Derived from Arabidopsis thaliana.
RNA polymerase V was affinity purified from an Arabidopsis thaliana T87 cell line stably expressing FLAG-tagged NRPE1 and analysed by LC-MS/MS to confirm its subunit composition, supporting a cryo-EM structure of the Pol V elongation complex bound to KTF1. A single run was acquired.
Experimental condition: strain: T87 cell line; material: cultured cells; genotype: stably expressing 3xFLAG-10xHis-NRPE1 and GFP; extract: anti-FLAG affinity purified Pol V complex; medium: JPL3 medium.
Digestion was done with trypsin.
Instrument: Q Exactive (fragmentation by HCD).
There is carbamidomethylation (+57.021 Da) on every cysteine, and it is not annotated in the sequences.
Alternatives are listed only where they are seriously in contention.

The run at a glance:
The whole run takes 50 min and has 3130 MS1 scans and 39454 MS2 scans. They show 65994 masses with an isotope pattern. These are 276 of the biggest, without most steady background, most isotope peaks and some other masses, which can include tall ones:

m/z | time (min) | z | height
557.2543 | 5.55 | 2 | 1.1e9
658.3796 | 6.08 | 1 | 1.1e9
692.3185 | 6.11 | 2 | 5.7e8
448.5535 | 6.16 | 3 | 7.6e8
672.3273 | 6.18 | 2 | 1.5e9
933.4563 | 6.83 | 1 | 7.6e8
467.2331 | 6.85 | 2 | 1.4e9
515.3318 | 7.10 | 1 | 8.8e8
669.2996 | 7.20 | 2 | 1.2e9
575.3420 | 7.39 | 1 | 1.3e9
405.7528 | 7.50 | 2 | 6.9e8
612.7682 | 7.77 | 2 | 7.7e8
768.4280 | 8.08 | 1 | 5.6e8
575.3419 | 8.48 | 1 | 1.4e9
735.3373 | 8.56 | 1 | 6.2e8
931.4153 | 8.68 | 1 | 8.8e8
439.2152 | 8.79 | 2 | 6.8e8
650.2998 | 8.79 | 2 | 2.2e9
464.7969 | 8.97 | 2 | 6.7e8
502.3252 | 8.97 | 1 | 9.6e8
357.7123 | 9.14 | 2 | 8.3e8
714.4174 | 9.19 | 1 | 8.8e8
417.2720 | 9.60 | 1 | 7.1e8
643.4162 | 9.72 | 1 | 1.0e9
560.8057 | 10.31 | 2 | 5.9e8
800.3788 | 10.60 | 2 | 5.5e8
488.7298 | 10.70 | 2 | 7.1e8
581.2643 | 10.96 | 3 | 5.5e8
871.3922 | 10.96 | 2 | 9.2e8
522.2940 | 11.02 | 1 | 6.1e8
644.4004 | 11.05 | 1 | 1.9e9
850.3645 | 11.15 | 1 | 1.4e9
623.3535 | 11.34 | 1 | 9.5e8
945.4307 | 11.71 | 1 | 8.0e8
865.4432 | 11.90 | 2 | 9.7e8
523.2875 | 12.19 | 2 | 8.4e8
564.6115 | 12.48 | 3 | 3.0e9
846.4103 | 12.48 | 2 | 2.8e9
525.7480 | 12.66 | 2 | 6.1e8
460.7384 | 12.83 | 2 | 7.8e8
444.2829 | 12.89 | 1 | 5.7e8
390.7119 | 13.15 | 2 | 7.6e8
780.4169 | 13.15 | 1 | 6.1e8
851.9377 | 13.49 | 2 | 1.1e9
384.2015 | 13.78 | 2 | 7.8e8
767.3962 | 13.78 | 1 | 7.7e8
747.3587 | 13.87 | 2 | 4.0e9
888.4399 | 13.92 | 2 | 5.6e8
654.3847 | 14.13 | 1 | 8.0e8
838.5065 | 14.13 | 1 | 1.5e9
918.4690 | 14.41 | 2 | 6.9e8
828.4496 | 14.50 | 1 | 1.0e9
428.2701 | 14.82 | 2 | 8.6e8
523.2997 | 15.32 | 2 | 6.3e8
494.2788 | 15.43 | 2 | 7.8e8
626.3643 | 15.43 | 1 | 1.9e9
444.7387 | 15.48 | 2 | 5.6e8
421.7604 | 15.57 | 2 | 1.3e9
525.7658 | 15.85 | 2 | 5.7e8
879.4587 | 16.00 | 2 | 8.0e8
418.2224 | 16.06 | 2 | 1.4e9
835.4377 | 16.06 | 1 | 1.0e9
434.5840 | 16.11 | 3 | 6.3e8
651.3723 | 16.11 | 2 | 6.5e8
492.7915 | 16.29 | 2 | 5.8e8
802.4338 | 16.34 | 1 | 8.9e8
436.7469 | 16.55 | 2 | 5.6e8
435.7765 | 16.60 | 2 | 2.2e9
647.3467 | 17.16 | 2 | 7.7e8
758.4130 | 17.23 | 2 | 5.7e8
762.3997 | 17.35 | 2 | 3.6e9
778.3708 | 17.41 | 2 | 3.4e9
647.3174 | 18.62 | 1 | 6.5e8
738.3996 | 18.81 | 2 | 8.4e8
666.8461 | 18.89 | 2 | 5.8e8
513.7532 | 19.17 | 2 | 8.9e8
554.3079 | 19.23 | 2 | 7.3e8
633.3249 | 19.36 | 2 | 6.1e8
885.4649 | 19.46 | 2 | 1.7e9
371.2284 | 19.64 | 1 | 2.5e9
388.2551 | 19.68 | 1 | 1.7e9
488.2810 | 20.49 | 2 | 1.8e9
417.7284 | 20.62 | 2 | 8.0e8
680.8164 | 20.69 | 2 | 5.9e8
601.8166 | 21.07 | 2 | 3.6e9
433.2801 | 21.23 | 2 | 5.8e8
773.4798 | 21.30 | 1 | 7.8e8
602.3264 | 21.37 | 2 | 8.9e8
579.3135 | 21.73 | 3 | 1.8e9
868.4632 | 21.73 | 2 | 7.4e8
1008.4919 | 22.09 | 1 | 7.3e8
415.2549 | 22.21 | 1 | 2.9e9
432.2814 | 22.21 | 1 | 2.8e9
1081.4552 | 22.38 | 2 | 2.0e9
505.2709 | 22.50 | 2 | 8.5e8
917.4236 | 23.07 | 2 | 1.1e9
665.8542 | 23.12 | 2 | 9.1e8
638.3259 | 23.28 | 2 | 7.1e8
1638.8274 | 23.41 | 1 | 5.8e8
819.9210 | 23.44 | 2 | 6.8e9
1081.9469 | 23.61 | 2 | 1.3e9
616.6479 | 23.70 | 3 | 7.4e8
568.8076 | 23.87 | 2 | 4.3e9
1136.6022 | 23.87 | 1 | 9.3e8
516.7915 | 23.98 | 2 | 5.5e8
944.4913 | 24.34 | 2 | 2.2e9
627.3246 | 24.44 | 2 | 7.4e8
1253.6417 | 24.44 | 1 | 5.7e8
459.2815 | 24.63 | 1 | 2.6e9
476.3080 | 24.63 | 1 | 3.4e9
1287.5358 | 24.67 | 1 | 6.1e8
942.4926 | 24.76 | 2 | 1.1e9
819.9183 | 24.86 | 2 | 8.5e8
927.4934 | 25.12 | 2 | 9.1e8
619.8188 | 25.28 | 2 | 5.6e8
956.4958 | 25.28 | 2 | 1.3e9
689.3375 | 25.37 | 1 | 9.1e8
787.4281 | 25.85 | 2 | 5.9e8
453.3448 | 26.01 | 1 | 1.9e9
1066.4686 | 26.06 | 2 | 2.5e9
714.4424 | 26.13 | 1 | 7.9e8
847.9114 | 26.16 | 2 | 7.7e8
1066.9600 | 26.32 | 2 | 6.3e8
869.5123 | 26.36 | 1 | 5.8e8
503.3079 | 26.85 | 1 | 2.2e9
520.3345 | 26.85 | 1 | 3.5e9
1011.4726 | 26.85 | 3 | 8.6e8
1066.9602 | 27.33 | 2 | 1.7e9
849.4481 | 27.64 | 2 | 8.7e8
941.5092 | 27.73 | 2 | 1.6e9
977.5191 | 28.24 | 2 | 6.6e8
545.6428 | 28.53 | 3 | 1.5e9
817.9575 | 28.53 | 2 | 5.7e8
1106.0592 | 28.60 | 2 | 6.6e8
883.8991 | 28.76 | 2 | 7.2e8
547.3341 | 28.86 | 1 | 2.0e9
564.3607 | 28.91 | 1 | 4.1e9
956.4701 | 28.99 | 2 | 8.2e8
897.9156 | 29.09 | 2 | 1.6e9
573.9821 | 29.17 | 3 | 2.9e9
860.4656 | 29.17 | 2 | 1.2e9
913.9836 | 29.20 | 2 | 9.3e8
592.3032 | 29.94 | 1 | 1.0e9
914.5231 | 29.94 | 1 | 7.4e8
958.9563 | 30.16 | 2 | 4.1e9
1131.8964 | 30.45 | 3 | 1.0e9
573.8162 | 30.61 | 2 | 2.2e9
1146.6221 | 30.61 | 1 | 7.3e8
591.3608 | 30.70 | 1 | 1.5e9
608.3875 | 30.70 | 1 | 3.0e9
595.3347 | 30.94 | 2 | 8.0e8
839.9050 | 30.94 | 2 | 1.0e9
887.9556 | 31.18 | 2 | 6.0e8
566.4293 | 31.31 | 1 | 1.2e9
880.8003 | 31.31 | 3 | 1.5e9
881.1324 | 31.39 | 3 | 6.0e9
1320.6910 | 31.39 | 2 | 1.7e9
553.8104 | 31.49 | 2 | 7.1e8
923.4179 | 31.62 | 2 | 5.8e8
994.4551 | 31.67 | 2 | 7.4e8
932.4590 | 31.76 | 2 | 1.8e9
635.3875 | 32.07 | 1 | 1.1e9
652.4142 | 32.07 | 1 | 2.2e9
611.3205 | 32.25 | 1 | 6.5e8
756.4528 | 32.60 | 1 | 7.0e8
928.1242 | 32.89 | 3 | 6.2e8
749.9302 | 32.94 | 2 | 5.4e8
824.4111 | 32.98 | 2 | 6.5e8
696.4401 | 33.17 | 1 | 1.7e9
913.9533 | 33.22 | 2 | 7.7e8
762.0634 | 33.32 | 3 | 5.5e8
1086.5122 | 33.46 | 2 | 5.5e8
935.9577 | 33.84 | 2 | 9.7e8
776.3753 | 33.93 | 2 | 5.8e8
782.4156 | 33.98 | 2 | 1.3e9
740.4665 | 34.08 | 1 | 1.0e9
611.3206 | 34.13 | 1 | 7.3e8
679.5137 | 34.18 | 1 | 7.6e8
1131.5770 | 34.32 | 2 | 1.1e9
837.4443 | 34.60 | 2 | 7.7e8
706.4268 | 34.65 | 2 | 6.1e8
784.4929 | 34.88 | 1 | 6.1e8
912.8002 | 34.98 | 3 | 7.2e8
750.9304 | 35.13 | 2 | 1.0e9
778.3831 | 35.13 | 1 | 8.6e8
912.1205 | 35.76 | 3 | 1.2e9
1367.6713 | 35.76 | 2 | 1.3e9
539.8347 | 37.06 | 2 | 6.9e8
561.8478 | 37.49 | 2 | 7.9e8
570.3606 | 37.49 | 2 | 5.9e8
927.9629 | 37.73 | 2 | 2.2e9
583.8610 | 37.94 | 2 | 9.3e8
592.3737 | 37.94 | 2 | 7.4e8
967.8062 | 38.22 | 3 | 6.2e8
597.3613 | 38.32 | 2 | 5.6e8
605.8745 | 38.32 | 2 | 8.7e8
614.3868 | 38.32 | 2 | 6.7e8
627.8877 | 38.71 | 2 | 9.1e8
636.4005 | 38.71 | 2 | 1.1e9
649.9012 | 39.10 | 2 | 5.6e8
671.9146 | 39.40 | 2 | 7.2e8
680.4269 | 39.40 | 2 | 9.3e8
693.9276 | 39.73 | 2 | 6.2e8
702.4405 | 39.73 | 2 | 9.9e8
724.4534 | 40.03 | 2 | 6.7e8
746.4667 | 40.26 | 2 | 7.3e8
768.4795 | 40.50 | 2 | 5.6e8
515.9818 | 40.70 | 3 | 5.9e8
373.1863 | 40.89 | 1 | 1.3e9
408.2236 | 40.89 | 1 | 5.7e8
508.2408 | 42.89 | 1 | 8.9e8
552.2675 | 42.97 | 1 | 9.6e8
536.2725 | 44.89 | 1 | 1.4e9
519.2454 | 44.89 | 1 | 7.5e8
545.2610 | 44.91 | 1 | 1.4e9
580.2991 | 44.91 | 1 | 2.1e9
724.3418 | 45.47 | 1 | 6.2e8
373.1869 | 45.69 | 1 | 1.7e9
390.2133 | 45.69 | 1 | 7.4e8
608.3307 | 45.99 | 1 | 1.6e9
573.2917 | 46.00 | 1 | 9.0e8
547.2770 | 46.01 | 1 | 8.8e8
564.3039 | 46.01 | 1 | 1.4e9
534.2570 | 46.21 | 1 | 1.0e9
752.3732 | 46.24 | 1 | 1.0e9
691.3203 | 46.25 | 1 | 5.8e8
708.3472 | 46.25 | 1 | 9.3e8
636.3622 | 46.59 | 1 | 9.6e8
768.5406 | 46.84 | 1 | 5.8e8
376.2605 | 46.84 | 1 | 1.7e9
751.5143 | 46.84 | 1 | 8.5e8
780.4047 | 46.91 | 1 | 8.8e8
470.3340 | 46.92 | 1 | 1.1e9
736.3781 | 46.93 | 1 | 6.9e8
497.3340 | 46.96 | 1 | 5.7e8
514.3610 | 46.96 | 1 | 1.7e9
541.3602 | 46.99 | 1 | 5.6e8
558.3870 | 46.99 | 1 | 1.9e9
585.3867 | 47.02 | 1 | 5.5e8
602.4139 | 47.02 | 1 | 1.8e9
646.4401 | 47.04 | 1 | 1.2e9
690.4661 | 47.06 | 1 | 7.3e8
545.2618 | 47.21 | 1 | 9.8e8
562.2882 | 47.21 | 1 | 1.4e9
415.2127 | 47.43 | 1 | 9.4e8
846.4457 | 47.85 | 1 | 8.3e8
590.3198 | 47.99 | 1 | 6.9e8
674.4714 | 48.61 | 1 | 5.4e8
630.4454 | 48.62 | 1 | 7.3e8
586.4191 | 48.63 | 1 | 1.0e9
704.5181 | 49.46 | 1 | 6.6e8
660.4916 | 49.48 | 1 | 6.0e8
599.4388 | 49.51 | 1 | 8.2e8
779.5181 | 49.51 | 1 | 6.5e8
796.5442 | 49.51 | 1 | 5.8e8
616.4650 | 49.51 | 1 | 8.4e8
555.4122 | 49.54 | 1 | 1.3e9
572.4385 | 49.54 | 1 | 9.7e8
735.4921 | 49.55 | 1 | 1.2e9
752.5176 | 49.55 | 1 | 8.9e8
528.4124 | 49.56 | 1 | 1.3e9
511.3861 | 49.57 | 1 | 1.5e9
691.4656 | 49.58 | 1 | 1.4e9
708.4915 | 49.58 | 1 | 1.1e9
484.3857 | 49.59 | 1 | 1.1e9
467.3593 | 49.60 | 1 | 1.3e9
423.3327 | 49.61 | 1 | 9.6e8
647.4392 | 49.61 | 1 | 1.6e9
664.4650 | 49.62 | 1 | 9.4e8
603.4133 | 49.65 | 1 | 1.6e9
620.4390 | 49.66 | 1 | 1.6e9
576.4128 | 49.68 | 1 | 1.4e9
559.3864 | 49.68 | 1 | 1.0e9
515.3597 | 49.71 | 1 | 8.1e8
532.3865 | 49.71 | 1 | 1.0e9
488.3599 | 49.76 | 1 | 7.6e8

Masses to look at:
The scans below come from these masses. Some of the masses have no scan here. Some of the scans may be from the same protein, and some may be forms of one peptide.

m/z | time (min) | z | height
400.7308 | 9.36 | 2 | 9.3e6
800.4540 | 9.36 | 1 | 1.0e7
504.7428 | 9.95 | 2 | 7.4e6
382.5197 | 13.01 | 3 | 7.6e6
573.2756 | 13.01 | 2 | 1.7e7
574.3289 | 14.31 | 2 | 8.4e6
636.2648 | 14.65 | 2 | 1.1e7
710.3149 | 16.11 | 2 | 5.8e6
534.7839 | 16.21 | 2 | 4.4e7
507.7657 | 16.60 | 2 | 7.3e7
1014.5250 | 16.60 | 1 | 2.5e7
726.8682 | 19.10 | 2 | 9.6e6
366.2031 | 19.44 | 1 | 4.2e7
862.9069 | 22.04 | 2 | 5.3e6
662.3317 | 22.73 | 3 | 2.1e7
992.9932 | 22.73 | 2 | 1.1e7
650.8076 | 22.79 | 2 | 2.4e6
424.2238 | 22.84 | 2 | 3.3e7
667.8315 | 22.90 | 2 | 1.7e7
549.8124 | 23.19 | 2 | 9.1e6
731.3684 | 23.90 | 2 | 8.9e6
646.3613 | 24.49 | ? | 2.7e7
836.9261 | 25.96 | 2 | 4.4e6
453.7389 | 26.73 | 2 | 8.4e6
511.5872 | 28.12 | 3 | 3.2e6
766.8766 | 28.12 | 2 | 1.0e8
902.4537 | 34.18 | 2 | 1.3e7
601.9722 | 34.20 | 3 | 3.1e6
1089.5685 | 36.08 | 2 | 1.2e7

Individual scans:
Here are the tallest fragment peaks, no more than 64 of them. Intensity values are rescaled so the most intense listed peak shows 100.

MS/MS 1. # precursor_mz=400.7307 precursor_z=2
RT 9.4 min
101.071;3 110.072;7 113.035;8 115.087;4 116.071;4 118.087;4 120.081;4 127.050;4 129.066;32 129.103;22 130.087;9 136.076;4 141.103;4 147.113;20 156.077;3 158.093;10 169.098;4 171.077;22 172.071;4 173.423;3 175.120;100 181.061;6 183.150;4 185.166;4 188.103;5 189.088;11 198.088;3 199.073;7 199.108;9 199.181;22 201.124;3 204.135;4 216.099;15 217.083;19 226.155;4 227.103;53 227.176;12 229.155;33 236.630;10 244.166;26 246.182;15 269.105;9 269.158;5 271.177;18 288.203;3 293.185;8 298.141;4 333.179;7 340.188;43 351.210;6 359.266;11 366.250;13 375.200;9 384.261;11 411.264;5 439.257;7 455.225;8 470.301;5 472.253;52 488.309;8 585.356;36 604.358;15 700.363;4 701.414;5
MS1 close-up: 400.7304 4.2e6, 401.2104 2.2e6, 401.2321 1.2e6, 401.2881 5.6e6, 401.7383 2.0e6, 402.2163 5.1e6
Call: TNPEIVK
Probability correct: 0.99
Protein: Coatomer subunit gamma (At4g34450, Q0WW26)
Annotation: 147.11 -> y1 +K, 246.18 -> y2 +V, 359.27 -> y3 +I, 488.31 -> y4 +E, 585.36 -> y5 +P, 293.19 -> y5^2+, 216.10 -> b2 +TN, 129.10 -> y1-H2O, 130.09 -> y1-NH3, 229.16 -> y2-NH3, 470.30 -> y4-H2O, 198.09 -> b2-H2O, 199.07 -> b2-NH3, 188.10 -> a2, 340.19 -> internal PEI, 439.26 -> internal PEIV

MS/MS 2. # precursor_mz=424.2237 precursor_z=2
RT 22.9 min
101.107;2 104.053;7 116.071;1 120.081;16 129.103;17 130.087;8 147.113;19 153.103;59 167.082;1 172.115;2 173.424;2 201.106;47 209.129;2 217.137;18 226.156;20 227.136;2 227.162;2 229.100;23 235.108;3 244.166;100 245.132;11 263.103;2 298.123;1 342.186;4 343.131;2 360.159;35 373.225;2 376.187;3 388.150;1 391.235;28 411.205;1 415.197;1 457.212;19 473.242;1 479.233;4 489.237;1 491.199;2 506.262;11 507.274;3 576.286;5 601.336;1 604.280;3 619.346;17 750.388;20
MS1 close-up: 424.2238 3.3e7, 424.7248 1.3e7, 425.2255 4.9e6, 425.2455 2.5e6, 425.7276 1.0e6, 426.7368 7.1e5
Call: PMIDFPK
Probability correct: 0.99
Protein: NAD-dependent malic enzyme 1, mitochondrial (NAD-ME1, Q9SIU0)
Annotation: 147.11 -> y1 +K, 244.17 -> y2 +P, 391.24 -> y3 +F, 506.26 -> y4 +D, 619.35 -> y5 +I, 750.39 -> y6 +M, 229.10 -> b2 +PM, 342.19 -> b3 +I, 457.21 -> b4 +D, 604.28 -> b5 +F, 129.10 -> y1-H2O, 130.09 -> y1-NH3, 226.16 -> y2-H2O, 373.23 -> y3-H2O, 489.24 -> y4-NH3, 601.34 -> y5-H2O, 201.11 -> a2, 576.29 -> a5, 217.14 -> internal MI-CO, 235.11 -> internal DF-CO, 245.13 -> internal MI, 263.10 -> internal DF, 360.16 -> internal MID, 376.19 -> internal IDF, 473.24 -> internal IDFP, 101.11 -> Imm-K, 104.05 -> Imm-M, 120.08 -> Imm-F

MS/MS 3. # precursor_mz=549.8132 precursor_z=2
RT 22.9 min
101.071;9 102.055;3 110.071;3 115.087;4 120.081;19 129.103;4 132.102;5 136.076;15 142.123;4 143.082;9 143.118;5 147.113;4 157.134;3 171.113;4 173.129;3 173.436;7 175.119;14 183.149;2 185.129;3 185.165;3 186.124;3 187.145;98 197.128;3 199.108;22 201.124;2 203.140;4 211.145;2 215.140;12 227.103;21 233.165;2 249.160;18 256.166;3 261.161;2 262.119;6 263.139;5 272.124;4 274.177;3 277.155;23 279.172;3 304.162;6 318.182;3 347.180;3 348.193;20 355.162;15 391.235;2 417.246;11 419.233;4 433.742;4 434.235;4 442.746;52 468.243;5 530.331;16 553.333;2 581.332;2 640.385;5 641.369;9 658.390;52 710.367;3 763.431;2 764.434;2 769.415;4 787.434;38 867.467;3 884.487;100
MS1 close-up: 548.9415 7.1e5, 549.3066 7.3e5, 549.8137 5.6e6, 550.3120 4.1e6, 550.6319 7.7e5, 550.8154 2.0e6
Call: TIPEQLLER
Probability correct: 0.99
Protein: Coatomer subunit gamma (At4g34450, Q0WW26)
Annotation: 175.12 -> y1 +R, 304.16 -> y2 +E, 417.25 -> y3 +L, 530.33 -> y4 +L, 658.39 -> y5 +Q, 787.43 -> y6 +E, 884.49 -> y7 +P, 442.75 -> y7^2+, 215.14 -> b2 +TI, 640.39 -> y5-H2O, 641.37 -> y5-NH3, 769.42 -> y6-H2O, 867.47 -> y7-NH3, 433.74 -> y7-H2O^2+, 434.24 -> y7-NH3^2+, 197.13 -> b2-H2O, 187.15 -> a2, 183.15 -> internal IP-CO, 199.11 -> internal PE-CO, 211.15 -> internal IP, 227.10 -> internal PE, 355.16 -> internal PEQ, 581.33 -> internal PEQLL, 101.07 -> Imm-Q, 102.06 -> Imm-E

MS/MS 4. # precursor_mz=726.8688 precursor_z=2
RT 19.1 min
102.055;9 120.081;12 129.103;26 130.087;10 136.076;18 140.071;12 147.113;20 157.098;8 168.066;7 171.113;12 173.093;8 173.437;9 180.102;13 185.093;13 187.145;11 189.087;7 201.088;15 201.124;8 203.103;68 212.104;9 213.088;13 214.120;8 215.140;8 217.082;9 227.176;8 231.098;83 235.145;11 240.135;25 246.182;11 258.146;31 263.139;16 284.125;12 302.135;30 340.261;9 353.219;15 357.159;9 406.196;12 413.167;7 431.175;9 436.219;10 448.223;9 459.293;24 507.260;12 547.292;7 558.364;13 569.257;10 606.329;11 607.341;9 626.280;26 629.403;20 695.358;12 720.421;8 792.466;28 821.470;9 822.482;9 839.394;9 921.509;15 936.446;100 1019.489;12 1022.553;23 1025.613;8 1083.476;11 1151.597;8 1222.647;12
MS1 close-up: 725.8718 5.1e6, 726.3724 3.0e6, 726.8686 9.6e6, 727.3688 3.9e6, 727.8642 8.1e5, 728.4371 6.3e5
Call: TEAETEYAVNVVK
Probability correct: 0.99
Protein: Coatomer subunit gamma (At4g34450, Q0WW26)
Annotation: 147.11 -> y1 +K, 246.18 -> y2 +V, 459.29 -> y4 +NV, 558.36 -> y5 +V, 629.40 -> y6 +A, 792.47 -> y7 +Y, 921.51 -> y8 +E, 1022.55 -> y9 +T, 1151.60 -> y10 +E, 1222.65 -> y11 +A, 231.10 -> b2 +TE, 302.14 -> b3 +A, 431.18 -> b4 +E, 129.10 -> y1-H2O, 130.09 -> y1-NH3, 213.09 -> b2-H2O, 284.13 -> b3-H2O, 413.17 -> b4-H2O, 203.10 -> a2, 171.11 -> internal AV, 173.09 -> internal EA-CO, 201.09 -> internal EA, 214.12 -> internal VN, 448.22 -> internal YAVN, 102.06 -> Imm-E, 136.08 -> Imm-Y

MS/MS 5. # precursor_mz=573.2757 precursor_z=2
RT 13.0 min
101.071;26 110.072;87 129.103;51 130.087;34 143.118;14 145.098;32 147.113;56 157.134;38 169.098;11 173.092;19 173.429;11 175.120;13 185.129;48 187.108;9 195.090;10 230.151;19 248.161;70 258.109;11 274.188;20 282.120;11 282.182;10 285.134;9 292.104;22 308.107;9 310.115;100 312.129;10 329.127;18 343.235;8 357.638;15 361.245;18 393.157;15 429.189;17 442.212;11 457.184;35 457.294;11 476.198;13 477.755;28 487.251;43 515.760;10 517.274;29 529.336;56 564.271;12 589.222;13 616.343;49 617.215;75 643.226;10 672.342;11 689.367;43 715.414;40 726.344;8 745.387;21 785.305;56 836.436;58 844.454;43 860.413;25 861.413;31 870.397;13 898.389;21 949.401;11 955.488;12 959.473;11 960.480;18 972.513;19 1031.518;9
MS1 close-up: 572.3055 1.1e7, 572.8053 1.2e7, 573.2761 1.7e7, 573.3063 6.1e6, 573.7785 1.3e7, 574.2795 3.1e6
Call: DGHFCPALTK
Probability correct: 0.99
Protein: Peptidyl-prolyl cis-trans isomerase FKBP62 (FKBP62, Q38931)
Annotation: 147.11 -> y1 +K, 248.16 -> y2 +T, 361.25 -> y3 +L, 529.34 -> y5 +PA, 689.37 -> y6 +C, 836.44 -> y7 +F, 487.25 -> y8^2+ +H, 515.76 -> y9^2+ +G, 310.12 -> b3 +DGH, 457.18 -> b4 +F, 617.22 -> b5 +C, 357.64 -> b6^2+ +P, 785.31 -> b7 +A, 393.16 -> b7^2+, 898.39 -> b8 +L, 129.10 -> y1-H2O, 130.09 -> y1-NH3, 230.15 -> y2-H2O, 343.24 -> y3-H2O, 672.34 -> y6-NH3, 955.49 -> y8-H2O, 292.10 -> b3-H2O, 282.12 -> a3, 429.19 -> a4, 589.22 -> a5, 870.40 -> a8, 564.27 -> prec-H2O^2+, 157.13 -> internal AL-CO, 169.10 -> internal PA, 185.13 -> internal AL, 195.09 -> internal GH, 282.18 -> internal PAL, 285.13 -> internal HF, 308.11 -> internal FC, 329.13 -> internal CPA, 442.21 -> internal CPAL, 476.20 -> internal FCPA, 110.07 -> Imm-H

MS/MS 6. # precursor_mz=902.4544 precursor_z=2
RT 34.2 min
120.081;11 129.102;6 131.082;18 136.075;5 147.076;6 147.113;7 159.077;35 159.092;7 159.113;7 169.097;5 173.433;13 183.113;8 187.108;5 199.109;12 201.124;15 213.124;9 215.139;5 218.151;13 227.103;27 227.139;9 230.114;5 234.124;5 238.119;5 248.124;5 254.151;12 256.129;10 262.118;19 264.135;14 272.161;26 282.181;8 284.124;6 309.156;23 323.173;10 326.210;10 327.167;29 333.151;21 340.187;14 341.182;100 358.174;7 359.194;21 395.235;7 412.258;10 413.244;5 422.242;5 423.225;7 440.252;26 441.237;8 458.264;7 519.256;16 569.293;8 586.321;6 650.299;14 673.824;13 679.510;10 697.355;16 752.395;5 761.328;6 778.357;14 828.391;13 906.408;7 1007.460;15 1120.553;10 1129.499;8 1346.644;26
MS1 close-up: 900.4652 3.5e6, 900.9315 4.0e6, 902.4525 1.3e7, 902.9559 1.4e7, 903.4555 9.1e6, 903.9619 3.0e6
Call: SALSVPELTQQMWDAK
Probability correct: 0.99
Protein: Tubulin beta-4 chain (TUBB4, P24636) (or a close relative)
Annotation: 147.11 -> y1 +K, 218.15 -> y2 +A, 519.26 -> y4 +WD, 650.30 -> y5 +M, 778.36 -> y6 +Q, 906.41 -> y7 +Q, 1007.46 -> y8 +T, 1120.55 -> y9 +L, 1346.64 -> y11 +PE, 673.82 -> y11^2+, 159.08 -> b2 +SA, 272.16 -> b3 +L, 359.19 -> b4 +S, 458.26 -> b5 +V, 129.10 -> y1-H2O, 201.12 -> y2-NH3, 761.33 -> y6-NH3, 254.15 -> b3-H2O, 341.18 -> b4-H2O, 440.25 -> b5-H2O, 131.08 -> a2, 159.11 -> internal SV-CO, 169.10 -> internal SV-H2O, 187.11 -> internal SV, 199.11 -> internal PE-CO, 215.14 -> internal LT, 227.10 -> internal PE, 230.11 -> internal TQ, 340.19 -> internal PEL, 358.17 -> internal TQQ, 441.24 -> internal PELT, 569.29 -> internal PELTQ, 697.36 -> internal PELTQQ, 159.09 -> Imm-W

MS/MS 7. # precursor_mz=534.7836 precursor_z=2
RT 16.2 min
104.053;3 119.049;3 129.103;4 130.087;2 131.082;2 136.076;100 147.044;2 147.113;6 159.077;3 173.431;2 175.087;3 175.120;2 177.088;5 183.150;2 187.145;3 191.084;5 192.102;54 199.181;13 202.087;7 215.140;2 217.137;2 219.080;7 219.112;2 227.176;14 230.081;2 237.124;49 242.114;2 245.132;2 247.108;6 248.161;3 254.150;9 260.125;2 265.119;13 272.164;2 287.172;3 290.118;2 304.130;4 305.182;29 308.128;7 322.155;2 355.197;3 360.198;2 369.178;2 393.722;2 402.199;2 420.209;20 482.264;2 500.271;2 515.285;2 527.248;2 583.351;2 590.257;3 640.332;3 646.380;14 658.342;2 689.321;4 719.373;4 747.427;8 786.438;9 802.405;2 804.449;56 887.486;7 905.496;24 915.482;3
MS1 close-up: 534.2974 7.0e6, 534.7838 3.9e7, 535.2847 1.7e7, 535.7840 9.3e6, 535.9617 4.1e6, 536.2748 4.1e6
Call: YTGTLLDGTK
Probability correct: 0.99
Protein: Peptidyl-prolyl cis-trans isomerase FKBP62 (FKBP62, Q38931) (or a close relative)
Annotation: 147.11 -> y1 +K, 248.16 -> y2 +T, 305.18 -> y3 +G, 420.21 -> y4 +D, 646.38 -> y6 +LL, 747.43 -> y7 +T, 804.45 -> y8 +G, 905.50 -> y9 +T, 265.12 -> b2 +YT, 129.10 -> y1-H2O, 130.09 -> y1-NH3, 287.17 -> y3-H2O, 402.20 -> y4-H2O, 515.29 -> y5-H2O, 786.44 -> y8-H2O, 393.72 -> y8-H2O^2+, 887.49 -> y9-H2O, 247.11 -> b2-H2O, 304.13 -> b3-H2O, 237.12 -> a2, 131.08 -> internal TG-CO, 159.08 -> internal TG, 187.15 -> internal TL-CO, 199.18 -> internal LL-CO, 215.14 -> internal TL, 227.18 -> internal LL, 242.11 -> internal TGT-H2O, 254.15 -> internal GTL-H2O, 260.13 -> internal TGT, 272.16 -> internal GTL, 136.08 -> Imm-Y

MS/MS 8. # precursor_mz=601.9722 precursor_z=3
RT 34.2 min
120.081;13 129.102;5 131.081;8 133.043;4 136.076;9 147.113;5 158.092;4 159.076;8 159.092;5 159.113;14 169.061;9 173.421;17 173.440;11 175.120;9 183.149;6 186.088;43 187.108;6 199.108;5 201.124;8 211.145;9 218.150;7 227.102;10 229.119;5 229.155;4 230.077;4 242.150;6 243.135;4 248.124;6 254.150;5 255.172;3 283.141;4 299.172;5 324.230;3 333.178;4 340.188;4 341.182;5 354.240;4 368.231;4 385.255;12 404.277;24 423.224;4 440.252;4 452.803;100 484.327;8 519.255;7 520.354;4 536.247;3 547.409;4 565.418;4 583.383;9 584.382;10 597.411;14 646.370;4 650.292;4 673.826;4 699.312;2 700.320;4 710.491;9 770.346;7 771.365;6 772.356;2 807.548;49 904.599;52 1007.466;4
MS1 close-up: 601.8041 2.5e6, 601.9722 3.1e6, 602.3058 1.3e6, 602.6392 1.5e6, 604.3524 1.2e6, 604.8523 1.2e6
Same neutral mass as scan 6, in a different charge state and at about the same time. Shared peaks include scan 6's b2, y1, y2, y4, y5, y8 and y11^2+.
Call: SALSVPELTQQMWDAK
Probability correct: 0.90
Protein: Tubulin beta-4 chain (TUBB4, P24636) (or a close relative)
Annotation: 147.11 -> y1 +K, 218.15 -> y2 +A, 333.18 -> y3 +D, 519.26 -> y4 +W, 650.29 -> y5 +M, 1007.47 -> y8 +TQQ, 673.83 -> y11^2+ +PEL, 159.08 -> b2 +SA, 129.10 -> y1-H2O, 201.12 -> y2-NH3, 254.15 -> b3-H2O, 341.18 -> b4-H2O, 440.25 -> b5-H2O, 131.08 -> a2, 159.09 -> Imm-W

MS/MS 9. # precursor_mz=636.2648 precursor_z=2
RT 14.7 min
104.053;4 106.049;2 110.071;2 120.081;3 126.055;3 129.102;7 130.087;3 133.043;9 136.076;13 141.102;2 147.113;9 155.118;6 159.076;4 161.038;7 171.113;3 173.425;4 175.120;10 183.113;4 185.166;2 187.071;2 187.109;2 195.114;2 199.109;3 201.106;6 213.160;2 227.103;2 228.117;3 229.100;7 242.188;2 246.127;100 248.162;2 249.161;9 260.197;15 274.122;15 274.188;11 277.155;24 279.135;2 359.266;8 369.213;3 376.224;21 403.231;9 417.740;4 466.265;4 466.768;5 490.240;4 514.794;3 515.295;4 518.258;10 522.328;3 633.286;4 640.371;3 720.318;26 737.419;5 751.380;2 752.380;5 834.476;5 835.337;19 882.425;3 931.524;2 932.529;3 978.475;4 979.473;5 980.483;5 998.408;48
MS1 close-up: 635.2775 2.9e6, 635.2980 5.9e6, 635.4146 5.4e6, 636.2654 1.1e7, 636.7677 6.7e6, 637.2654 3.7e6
Call: CIYDSDDEVR
Probability correct: 0.99
Protein: Coatomer subunit gamma (At4g34450, Q0WW26)
Annotation: 175.12 -> y1 +R, 274.19 -> y2 +V, 403.23 -> y3 +E, 518.26 -> y4 +D, 633.29 -> y5 +D, 720.32 -> y6 +S, 835.34 -> y7 +D, 998.41 -> y8 +Y, 274.12 -> b2 +CI, 133.04 -> a1, 246.13 -> a2, 249.16 -> internal IY-CO, 277.16 -> internal IY, 136.08 -> Imm-Y

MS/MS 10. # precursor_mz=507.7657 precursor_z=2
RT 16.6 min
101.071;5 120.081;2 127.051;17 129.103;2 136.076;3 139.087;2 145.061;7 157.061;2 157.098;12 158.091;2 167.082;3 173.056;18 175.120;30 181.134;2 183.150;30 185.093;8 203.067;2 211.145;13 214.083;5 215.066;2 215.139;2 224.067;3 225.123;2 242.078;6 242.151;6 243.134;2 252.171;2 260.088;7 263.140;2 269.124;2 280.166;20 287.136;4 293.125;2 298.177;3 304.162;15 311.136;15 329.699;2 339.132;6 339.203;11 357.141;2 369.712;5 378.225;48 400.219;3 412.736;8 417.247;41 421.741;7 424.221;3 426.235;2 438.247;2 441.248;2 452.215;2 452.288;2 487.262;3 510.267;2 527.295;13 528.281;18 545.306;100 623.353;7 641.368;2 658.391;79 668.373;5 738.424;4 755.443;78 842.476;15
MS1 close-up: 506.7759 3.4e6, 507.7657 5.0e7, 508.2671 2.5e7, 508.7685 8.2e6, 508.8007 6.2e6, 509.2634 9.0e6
Call: GDSPLQLER
Probability correct: 0.99
Protein: Tubulin beta-4 chain (TUBB4, P24636)
Annotation: 175.12 -> y1 +R, 304.16 -> y2 +E, 417.25 -> y3 +L, 545.31 -> y4 +Q, 658.39 -> y5 +L, 329.70 -> y5^2+, 755.44 -> y6 +P, 378.23 -> y6^2+, 842.48 -> y7 +S, 421.74 -> y7^2+, 173.06 -> b2 +GD, 260.09 -> b3 +S, 357.14 -> b4 +P, 158.09 -> y1-NH3, 287.14 -> y2-NH3, 400.22 -> y3-NH3, 527.30 -> y4-H2O, 528.28 -> y4-NH3, 641.37 -> y5-NH3, 738.42 -> y6-NH3, 369.71 -> y6-NH3^2+, 412.74 -> y7-H2O^2+, 242.08 -> b3-H2O, 339.13 -> b4-H2O, 452.22 -> b5-H2O, 145.06 -> a2, 157.10 -> internal SP-CO, 167.08 -> internal SP-H2O, 183.15 -> internal PL-CO, 185.09 -> internal SP, 203.07 -> internal DS, 211.15 -> internal PL, 215.14 -> internal LE-CO, 225.12 -> internal LE-H2O, 242.15 -> internal LQ, 243.13 -> internal LE, 280.17 -> internal SPL-H2O, 298.18 -> internal SPL, 339.20 -> internal PLQ, 426.24 -> internal SPLQ, 452.29 -> internal PLQL, 101.07 -> Imm-Q

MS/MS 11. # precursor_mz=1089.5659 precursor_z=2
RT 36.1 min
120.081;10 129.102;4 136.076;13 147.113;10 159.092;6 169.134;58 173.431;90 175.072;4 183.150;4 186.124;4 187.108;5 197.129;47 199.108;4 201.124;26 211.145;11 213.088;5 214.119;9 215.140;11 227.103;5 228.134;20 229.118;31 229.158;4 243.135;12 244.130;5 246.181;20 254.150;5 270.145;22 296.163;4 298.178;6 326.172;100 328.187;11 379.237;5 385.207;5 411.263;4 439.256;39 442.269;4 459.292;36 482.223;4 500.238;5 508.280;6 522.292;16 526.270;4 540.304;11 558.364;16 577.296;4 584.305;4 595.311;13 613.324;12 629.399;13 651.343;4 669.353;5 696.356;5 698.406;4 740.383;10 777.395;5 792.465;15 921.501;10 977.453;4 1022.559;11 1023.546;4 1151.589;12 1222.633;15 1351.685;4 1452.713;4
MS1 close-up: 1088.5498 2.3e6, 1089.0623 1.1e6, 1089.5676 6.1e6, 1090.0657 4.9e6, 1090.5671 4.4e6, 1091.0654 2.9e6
Relative to scan 4, the neutral mass is about 725.39 Da heavier. Recurring here: that scan's y4, y5, y6, y7, y8, y9, y10 and y11.
Call: SSLPVELTEAETEYAVNVVK
Probability correct: 0.99
Protein: Coatomer subunit gamma (At4g34450, Q0WW26)
Annotation: 147.11 -> y1 +K, 246.18 -> y2 +V, 459.29 -> y4 +NV, 558.36 -> y5 +V, 629.40 -> y6 +A, 792.47 -> y7 +Y, 921.50 -> y8 +E, 1022.56 -> y9 +T, 1151.59 -> y10 +E, 1222.63 -> y11 +A, 1351.69 -> y12 +E, 1452.71 -> y13 +T, 175.07 -> b2 +SS, 385.21 -> b4 +LP, 613.32 -> b6 +VE, 129.10 -> y1-H2O, 229.16 -> y2-NH3, 442.27 -> y4-NH3, 270.15 -> b3-H2O, 595.31 -> b6-H2O, 298.18 -> internal SLP, 326.17 -> internal PVE, 439.26 -> internal LPVE, 540.30 -> internal PVELT, 136.08 -> Imm-Y

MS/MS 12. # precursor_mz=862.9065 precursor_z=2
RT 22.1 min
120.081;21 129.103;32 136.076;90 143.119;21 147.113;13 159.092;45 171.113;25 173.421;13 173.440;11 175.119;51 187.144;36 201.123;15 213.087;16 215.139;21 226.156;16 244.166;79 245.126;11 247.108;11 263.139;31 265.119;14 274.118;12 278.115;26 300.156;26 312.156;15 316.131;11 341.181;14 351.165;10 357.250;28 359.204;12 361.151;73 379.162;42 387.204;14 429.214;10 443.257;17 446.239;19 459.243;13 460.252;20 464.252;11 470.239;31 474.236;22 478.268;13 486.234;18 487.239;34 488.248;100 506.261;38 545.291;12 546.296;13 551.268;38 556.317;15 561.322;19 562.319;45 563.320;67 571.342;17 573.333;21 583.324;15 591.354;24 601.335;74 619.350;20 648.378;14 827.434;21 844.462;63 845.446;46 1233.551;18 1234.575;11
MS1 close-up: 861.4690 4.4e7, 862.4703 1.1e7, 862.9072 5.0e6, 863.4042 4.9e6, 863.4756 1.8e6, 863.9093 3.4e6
Call: GGYTISDDSSGNKPDVI
Probability correct: 0.85
Protein: Transketolase-1, chloroplastic (TKL-1, Q8RWV0)
Annotation: 443.26 -> y4, 571.34 -> y5 +K, 1233.55 -> y12, 278.12 -> b3 +GGY, 379.16 -> b4 +T, 361.15 -> b4-H2O, 474.24 -> b5-H2O, 351.17 -> a4, 136.08 -> Imm-Y

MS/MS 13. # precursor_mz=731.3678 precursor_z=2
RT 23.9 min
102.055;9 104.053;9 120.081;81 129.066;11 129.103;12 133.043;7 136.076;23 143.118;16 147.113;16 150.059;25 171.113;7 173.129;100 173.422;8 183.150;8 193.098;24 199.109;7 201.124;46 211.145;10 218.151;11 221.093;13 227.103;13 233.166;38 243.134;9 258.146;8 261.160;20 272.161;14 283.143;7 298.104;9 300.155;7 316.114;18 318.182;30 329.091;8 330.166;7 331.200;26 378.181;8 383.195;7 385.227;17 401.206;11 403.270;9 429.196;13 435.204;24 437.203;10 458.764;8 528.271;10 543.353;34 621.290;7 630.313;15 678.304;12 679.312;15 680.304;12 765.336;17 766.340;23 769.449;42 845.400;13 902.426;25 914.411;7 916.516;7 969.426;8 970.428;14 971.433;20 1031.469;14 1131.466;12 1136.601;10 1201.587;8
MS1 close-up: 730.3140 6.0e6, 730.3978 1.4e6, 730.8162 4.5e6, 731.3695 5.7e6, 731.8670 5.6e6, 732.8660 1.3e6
Call: FLGIEGPNTSDPSK
Probability correct: 0.99
Protein: Coatomer subunit gamma (At4g34450, Q0WW26)
Annotation: 147.11 -> y1 +K, 331.20 -> y3 +PS, 845.40 -> y8, 902.43 -> y9 +G, 1031.47 -> y10 +E, 1201.59 -> y12 +GI, 261.16 -> b2 +FL, 318.18 -> b3 +G, 129.10 -> y1-H2O, 429.20 -> y4-NH3, 233.17 -> a2, 300.16 -> internal GIE, 102.06 -> Imm-E, 120.08 -> Imm-F

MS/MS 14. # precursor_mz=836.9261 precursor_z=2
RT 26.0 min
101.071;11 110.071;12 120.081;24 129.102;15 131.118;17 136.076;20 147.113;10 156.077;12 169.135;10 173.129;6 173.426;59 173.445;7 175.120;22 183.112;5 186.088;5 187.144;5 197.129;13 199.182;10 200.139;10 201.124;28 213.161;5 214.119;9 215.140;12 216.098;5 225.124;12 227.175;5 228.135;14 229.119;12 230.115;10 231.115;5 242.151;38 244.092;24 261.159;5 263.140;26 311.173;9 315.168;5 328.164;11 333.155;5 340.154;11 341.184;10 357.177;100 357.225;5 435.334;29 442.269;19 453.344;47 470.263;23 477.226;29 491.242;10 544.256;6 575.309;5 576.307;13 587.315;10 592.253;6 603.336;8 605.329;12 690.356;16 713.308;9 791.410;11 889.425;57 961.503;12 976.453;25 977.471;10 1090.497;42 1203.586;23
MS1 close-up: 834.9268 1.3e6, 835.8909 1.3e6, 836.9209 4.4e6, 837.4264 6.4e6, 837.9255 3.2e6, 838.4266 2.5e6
Call: LQDIINSPSLDAACR
Probability correct: 0.99
Protein: Uncharacterized protein (At1g36320, A0A654EH73)
Annotation: 175.12 -> y1 +R, 477.23 -> y4 +AAC, 592.25 -> y5 +D, 889.43 -> y8 +PSL, 976.45 -> y9 +S, 1090.50 -> y10 +N, 1203.59 -> y11 +I, 242.15 -> b2 +LQ, 357.18 -> b3 +D, 470.26 -> b4 +I, 225.12 -> b2-NH3, 340.15 -> b3-NH3, 442.27 -> a4, 315.17 -> internal INS, 101.07 -> Imm-Q

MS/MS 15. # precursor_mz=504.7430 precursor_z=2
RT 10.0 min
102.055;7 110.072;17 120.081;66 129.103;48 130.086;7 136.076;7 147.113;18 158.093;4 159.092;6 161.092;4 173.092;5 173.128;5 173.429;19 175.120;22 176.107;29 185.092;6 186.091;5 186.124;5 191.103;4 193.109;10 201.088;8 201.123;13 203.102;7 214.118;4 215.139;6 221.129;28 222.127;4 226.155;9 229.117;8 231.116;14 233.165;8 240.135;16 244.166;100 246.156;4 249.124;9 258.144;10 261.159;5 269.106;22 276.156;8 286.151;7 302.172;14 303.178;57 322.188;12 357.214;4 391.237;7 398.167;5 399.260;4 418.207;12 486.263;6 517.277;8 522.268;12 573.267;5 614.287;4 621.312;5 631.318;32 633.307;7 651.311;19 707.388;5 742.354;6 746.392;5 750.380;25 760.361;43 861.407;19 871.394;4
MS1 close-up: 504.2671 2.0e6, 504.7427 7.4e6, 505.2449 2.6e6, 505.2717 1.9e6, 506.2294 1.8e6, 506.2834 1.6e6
Call: FTENVDQR
Probability correct: 0.99
Protein: Transketolase-1, chloroplastic (TKL-1, Q8RWV0)
Annotation: 175.12 -> y1 +R, 303.18 -> y2 +Q, 418.21 -> y3 +D, 517.28 -> y4 +V, 631.32 -> y5 +N, 760.36 -> y6 +E, 861.41 -> y7 +T, 249.12 -> b2 +FT, 158.09 -> y1-NH3, 286.15 -> y2-NH3, 614.29 -> y5-NH3, 742.35 -> y6-H2O, 231.12 -> b2-H2O, 573.27 -> b5-H2O, 221.13 -> a2, 102.06 -> Imm-E, 120.08 -> Imm-F

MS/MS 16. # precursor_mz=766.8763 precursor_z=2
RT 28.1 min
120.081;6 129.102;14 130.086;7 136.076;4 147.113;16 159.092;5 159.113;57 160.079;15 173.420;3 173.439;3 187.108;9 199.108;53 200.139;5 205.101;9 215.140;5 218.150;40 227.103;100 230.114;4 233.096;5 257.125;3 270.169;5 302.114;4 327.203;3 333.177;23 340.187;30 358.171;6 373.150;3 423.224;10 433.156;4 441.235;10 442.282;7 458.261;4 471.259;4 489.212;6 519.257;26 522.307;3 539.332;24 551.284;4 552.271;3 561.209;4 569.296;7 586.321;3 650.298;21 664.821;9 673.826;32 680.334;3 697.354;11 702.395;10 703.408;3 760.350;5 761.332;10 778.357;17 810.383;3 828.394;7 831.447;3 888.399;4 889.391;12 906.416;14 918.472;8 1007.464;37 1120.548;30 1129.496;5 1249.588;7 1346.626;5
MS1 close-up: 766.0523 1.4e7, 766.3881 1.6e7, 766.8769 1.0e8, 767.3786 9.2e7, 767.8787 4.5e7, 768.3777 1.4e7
Relative to scan 6, this peptide measures about 271.16 Da lighter. The peaks in common include that scan's y2, y4, y5, y6, y7, y8, y9 and y11^2+. Moved by the same mass: scan 6's b5 to 187.11 (b2 here).
Call: SVPELTQQMWDAK
Probability correct: 0.99
Protein: Tubulin beta-4 chain (TUBB4, P24636) (or a close relative)
Annotation: 147.11 -> y1 +K, 218.15 -> y2 +A, 333.18 -> y3 +D, 519.26 -> y4 +W, 650.30 -> y5 +M, 778.36 -> y6 +Q, 906.42 -> y7 +Q, 1007.46 -> y8 +T, 1120.55 -> y9 +L, 1249.59 -> y10 +E, 673.83 -> y11^2+ +P, 187.11 -> b2 +SV, 129.10 -> y1-H2O, 130.09 -> y1-NH3, 200.14 -> y2-H2O, 760.35 -> y6-H2O, 761.33 -> y6-NH3, 888.40 -> y7-H2O, 889.39 -> y7-NH3, 664.82 -> y11-H2O^2+, 159.11 -> a2, 199.11 -> internal PE-CO, 215.14 -> internal LT, 227.10 -> internal PE, 230.11 -> internal TQ, 257.13 -> internal QQ, 302.11 -> internal WD, 340.19 -> internal PEL, 358.17 -> internal TQQ, 373.15 -> internal WDA, 433.16 -> internal MWD, 441.24 -> internal PELT, 471.26 -> internal LTQQ, 489.21 -> internal TQQM, 569.30 -> internal PELTQ, 697.35 -> internal PELTQQ, 159.09 -> Imm-W

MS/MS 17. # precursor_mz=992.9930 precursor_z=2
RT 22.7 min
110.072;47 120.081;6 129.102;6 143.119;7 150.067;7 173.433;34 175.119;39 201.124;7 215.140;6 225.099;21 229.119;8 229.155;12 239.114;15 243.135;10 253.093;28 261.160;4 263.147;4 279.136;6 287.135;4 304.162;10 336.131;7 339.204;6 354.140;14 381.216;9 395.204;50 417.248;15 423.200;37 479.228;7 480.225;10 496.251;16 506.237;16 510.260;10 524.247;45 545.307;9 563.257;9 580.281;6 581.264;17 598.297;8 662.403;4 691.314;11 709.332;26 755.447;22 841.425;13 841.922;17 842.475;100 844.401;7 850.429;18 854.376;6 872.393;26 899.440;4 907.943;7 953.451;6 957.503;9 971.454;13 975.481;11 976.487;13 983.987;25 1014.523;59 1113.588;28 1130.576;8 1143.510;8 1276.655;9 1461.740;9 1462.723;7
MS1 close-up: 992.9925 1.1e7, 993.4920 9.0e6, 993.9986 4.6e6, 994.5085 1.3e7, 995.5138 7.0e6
Compared with scan 10, this peptide measures about 970.45 Da heavier. Shared peaks include scan 10's y1, y2, y3, y4, y6 and y7. Moved by the same mass: scan 10's b2 to 1143.51 (b11 here).
Call: GIDHTGQYVGDSPLQLER
Probability correct: 0.99
Protein: Tubulin beta-4 chain (TUBB4, P24636)
Annotation: 175.12 -> y1 +R, 304.16 -> y2 +E, 417.25 -> y3 +L, 545.31 -> y4 +Q, 755.45 -> y6 +PL, 842.48 -> y7 +S, 957.50 -> y8 +D, 1014.52 -> y9 +G, 1113.59 -> y10 +V, 1276.66 -> y11 +Y, 1461.74 -> y13 +GQ, 850.43 -> y15^2+ +HT, 907.94 -> y16^2+ +D, 423.20 -> b4, 524.25 -> b5 +T, 581.26 -> b6 +G, 709.33 -> b7 +Q, 872.39 -> b8 +Y, 971.45 -> b9 +V, 1143.51 -> b11 +GD, 841.43 -> b16^2+, 287.14 -> y2-NH3, 841.92 -> y15-NH3^2+, 506.24 -> b5-H2O, 563.26 -> b6-H2O, 691.31 -> b7-H2O, 854.38 -> b8-H2O, 953.45 -> b9-H2O, 143.12 -> a2, 395.20 -> a4, 496.25 -> a5, 844.40 -> a8, 983.99 -> prec-H2O^2+, 201.12 -> internal ID-CO, 215.14 -> internal LE-CO, 225.10 -> internal DH-CO, 229.12 -> internal ID, 239.11 -> internal HT, 243.14 -> internal LE, 253.09 -> internal DH, 336.13 -> internal DHT-H2O, 339.20 -> internal PLQ, 354.14 -> internal DHT, 110.07 -> Imm-H

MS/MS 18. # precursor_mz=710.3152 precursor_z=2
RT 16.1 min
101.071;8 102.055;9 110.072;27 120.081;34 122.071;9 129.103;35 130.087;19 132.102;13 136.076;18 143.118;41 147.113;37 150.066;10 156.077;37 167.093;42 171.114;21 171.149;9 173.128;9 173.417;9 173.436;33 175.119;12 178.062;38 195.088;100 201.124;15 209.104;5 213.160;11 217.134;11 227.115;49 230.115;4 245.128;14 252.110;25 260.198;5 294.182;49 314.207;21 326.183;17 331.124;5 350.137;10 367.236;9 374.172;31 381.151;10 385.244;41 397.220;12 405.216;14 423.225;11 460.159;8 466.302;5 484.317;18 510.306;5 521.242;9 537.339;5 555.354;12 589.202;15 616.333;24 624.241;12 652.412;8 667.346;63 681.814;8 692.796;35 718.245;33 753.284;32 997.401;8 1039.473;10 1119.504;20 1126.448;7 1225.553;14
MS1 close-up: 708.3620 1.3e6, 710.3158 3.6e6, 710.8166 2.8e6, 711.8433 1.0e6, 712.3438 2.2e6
Call: GHGENEEPFEFK
Probability correct: 0.99
Protein: Peptidyl-prolyl cis-trans isomerase FKBP62 (FKBP62, Q38931)
Annotation: 147.11 -> y1 +K, 294.18 -> y2 +F, 423.23 -> y3 +E, 667.35 -> y5 +PF, 1039.47 -> y8 +NEE, 1225.55 -> y10 +GE, 195.09 -> b2 +GH, 252.11 -> b3 +G, 381.15 -> b4 +E, 624.24 -> b6 +NE, 753.28 -> b7 +E, 997.40 -> b9 +PF, 1126.45 -> b10 +E, 129.10 -> y1-H2O, 130.09 -> y1-NH3, 405.22 -> y3-H2O, 167.09 -> a2, 217.13 -> internal PF-CO, 245.13 -> internal PF, 374.17 -> internal EPF, 521.24 -> internal PFEF, 102.06 -> Imm-E, 110.07 -> Imm-H, 120.08 -> Imm-F

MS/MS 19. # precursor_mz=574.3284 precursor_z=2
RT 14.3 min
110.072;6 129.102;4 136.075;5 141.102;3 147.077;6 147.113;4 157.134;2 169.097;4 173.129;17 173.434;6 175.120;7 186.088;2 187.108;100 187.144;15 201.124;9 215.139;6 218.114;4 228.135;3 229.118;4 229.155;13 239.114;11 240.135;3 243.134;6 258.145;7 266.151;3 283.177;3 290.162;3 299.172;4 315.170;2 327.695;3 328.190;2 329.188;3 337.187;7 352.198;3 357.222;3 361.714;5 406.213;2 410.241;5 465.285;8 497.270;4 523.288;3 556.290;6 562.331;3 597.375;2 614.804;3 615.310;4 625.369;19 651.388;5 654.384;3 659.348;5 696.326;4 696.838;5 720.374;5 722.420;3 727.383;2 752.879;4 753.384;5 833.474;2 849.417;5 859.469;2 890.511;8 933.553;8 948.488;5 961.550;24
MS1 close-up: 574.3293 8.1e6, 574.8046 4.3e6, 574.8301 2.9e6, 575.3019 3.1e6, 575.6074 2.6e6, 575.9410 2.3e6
Call: KPTGLGAPPAAPA
Probability correct: 0.70
Protein: Coatomer subunit gamma (At4g34450, Q0WW26), if the peptide is right
Annotation: 187.11 -> y2 +PA, 258.15 -> y3 +A, 523.29 -> y6 +PPA, 625.37 -> b7, 722.42 -> b8 +P, 361.71 -> b8^2+, 410.24 -> b9^2+ +P, 890.51 -> b10 +A, 961.55 -> b11 +A, 169.10 -> y2-H2O, 240.14 -> y3-H2O, 597.38 -> a7, 933.55 -> a11, 228.14 -> internal GLG, 266.15 -> internal APP, 299.17 -> internal GLGA, 337.19 -> internal APPA, 497.27 -> internal PTGLGA

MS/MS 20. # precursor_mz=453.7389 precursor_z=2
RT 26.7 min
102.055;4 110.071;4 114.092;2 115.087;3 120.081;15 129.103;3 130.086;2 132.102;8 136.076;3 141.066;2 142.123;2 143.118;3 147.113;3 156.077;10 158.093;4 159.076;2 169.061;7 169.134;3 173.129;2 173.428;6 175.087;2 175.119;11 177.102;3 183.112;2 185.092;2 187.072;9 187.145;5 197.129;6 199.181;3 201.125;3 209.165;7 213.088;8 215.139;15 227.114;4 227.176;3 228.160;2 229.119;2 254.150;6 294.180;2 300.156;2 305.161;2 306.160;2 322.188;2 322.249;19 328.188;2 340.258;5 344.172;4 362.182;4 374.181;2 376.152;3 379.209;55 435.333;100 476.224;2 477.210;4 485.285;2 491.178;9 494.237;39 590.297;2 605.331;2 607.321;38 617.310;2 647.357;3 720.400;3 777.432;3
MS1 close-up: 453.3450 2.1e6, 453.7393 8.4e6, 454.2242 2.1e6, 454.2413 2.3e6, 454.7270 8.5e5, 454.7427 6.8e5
Call: EGILDGFR
Probability correct: 0.99
Protein: F28K20.9 protein (F28K20.9, Q9SA09)
Annotation: 175.12 -> y1 +R, 322.19 -> y2 +F, 379.21 -> y3 +G, 494.24 -> y4 +D, 607.32 -> y5 +L, 720.40 -> y6 +I, 777.43 -> y7 +G, 187.07 -> b2 +EG, 300.16 -> b3 +I, 158.09 -> y1-NH3, 305.16 -> y2-NH3, 362.18 -> y3-NH3, 476.22 -> y4-H2O, 477.21 -> y4-NH3, 590.30 -> y5-NH3, 169.06 -> b2-H2O, 102.06 -> a1, 159.08 -> a2, 199.18 -> internal IL-CO, 201.13 -> internal LD-CO, 227.18 -> internal IL, 229.12 -> internal LD, 120.08 -> Imm-F

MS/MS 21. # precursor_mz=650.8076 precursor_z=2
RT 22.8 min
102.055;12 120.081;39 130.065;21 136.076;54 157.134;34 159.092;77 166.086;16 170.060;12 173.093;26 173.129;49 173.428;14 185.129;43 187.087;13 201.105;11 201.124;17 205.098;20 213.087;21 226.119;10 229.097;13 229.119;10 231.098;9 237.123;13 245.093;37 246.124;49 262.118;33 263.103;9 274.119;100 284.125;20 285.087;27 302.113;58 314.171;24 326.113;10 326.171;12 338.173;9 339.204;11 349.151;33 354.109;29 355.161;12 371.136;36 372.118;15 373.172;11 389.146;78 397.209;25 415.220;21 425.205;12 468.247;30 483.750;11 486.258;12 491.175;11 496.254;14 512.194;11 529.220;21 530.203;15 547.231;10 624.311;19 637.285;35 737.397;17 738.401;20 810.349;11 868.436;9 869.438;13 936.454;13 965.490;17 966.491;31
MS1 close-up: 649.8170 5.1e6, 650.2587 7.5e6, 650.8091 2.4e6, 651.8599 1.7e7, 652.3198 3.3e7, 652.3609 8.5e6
Call: no peptide assigned

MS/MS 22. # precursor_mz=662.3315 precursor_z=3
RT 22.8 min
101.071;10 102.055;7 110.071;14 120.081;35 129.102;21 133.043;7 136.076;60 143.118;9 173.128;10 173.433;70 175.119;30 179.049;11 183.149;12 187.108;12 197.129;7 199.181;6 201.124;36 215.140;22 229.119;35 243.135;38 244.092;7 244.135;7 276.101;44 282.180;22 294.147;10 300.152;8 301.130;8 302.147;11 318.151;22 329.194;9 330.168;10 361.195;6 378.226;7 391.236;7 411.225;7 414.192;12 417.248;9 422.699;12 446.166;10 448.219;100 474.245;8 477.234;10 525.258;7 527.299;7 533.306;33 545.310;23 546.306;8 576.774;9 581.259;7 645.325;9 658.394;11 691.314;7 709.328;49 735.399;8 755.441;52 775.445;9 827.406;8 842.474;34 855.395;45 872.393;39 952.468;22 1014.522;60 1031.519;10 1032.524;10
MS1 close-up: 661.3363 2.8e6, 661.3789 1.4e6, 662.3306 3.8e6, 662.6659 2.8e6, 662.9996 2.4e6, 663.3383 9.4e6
Same neutral mass as scan 17, in a different charge state and at about the same time. Recurring here: that scan's b7, b8, y1, y3, y4, y6, y7 and y9.
Call: GIDHTGQYVGDSPLQLER
Probability correct: 0.99
Protein: Tubulin beta-4 chain (TUBB4, P24636)
Annotation: 175.12 -> y1 +R, 417.25 -> y3 +LE, 545.31 -> y4 +Q, 658.39 -> y5 +L, 755.44 -> y6 +P, 378.23 -> y6^2+, 842.47 -> y7 +S, 1014.52 -> y9 +GD, 709.33 -> b7, 872.39 -> b8 +Y, 527.30 -> y4-H2O, 691.31 -> b7-H2O, 477.23 -> b9-H2O^2+, 143.12 -> a2, 448.22 -> internal GQYV, 101.07 -> Imm-Q, 102.06 -> Imm-E, 110.07 -> Imm-H, 136.08 -> Imm-Y

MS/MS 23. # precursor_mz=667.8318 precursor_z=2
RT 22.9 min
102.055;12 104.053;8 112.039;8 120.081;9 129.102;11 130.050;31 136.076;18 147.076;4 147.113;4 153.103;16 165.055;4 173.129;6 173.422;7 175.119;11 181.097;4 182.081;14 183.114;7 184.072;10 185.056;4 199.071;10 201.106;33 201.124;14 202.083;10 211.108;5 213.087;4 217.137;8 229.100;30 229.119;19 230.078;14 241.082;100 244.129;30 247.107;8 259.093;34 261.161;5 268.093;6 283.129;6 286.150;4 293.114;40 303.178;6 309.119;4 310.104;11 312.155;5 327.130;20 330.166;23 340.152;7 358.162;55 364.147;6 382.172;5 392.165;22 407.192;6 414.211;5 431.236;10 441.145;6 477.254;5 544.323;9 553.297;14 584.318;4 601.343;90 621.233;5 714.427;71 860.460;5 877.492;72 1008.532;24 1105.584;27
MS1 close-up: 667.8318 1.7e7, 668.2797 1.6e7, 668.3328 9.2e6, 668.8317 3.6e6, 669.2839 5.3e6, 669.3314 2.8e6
Call: NDPMYLGLQQR
Probability correct: 0.99
Protein: NAD-dependent malic enzyme 1, mitochondrial (NAD-ME1, Q9SIU0)
Annotation: 175.12 -> y1 +R, 303.18 -> y2 +Q, 431.24 -> y3 +Q, 544.32 -> y4 +L, 601.34 -> y5 +G, 714.43 -> y6 +L, 877.49 -> y7 +Y, 1008.53 -> y8 +M, 1105.58 -> y9 +P, 553.30 -> y9^2+, 230.08 -> b2 +ND, 327.13 -> b3 +P, 621.23 -> b5 +MY, 286.15 -> y2-NH3, 414.21 -> y3-NH3, 584.32 -> y5-NH3, 860.46 -> y7-NH3, 309.12 -> b3-H2O, 310.10 -> b3-NH3, 441.15 -> b4-NH3, 202.08 -> a2, 201.11 -> internal PM-CO, 213.09 -> internal DP, 229.10 -> internal PM, 392.17 -> internal PMY, 104.05 -> Imm-M, 136.08 -> Imm-Y

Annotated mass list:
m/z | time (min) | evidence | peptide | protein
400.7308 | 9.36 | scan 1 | TNPEIVK | At4g34450
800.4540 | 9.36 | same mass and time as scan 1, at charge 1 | TNPEIVK | At4g34450
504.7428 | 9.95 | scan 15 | FTENVDQR | TKL-1
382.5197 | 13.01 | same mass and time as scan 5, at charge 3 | DGHFCPALTK | FKBP62
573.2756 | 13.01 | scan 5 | DGHFCPALTK | FKBP62
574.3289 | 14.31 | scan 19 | KPTGLGAPPAAPA (uncertain) | At4g34450, if the peptide is right
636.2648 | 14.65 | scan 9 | CIYDSDDEVR | At4g34450
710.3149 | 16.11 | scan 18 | GHGENEEPFEFK | FKBP62
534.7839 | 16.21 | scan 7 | YTGTLLDGTK | FKBP62 (or a close relative)
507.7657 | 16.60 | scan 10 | GDSPLQLER | TUBB4
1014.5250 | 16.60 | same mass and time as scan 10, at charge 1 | GDSPLQLER | TUBB4
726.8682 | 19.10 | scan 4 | TEAETEYAVNVVK | At4g34450
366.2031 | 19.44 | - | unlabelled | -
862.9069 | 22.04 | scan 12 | GGYTISDDSSGNKPDVI | TKL-1
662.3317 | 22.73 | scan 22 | GIDHTGQYVGDSPLQLER | TUBB4
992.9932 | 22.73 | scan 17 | GIDHTGQYVGDSPLQLER | TUBB4
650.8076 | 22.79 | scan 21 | unlabelled | -
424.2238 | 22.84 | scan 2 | PMIDFPK | NAD-ME1
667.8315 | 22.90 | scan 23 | NDPMYLGLQQR | NAD-ME1
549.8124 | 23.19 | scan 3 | TIPEQLLER | At4g34450
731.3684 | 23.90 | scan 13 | FLGIEGPNTSDPSK | At4g34450
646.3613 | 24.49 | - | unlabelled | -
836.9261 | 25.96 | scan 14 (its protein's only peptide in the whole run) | LQDIINSPSLDAACR | Uncharacterized protein (A0A654EH73) (rests on one peptide)
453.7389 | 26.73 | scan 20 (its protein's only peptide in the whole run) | EGILDGFR | F28K20.9 (rests on one peptide)
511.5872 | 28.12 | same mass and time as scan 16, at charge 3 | SVPELTQQMWDAK | TUBB4 (or a close relative)
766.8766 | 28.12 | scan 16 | SVPELTQQMWDAK | TUBB4 (or a close relative)
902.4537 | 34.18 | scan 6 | SALSVPELTQQMWDAK | TUBB4 (or a close relative)
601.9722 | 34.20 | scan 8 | SALSVPELTQQMWDAK | TUBB4 (or a close relative)
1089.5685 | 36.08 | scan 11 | SSLPVELTEAETEYAVNVVK | At4g34450

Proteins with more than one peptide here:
- Scans 1, 3, 4, 9, 11 and 13: 6 peptides of Coatomer subunit gamma (At4g34450, Q0WW26). These scans cover residues 171-177, 463-476, 521-530, 641-660 and 676-684 of its 886 residues. Scan 19 may belong here too.
- Scans 2 and 23: 2 peptides of NAD-dependent malic enzyme 1, mitochondrial (NAD-ME1, Q9SIU0). These scans cover residues 245-255 and 331-337 of its 623 residues.
- Scans 5, 7 and 18: 3 peptides of Peptidyl-prolyl cis-trans isomerase FKBP62 (FKBP62, Q38931). These scans cover residues 64-73, 202-211 and 311-322 of its 551 residues. 1 of the peptides could also come from a close relative.
- Scans 6, 8, 10, 16, 17 and 22: 4 peptides of Tubulin beta-4 chain (TUBB4, P24636). These scans cover residues 29-46 and 282-297 of its 444 residues. 2 of the peptides could also come from a close relative.
- Scans 12 and 15: 2 peptides of Transketolase-1, chloroplastic (TKL-1, Q8RWV0). These scans cover residues 275-282 and 615-631 of its 741 residues.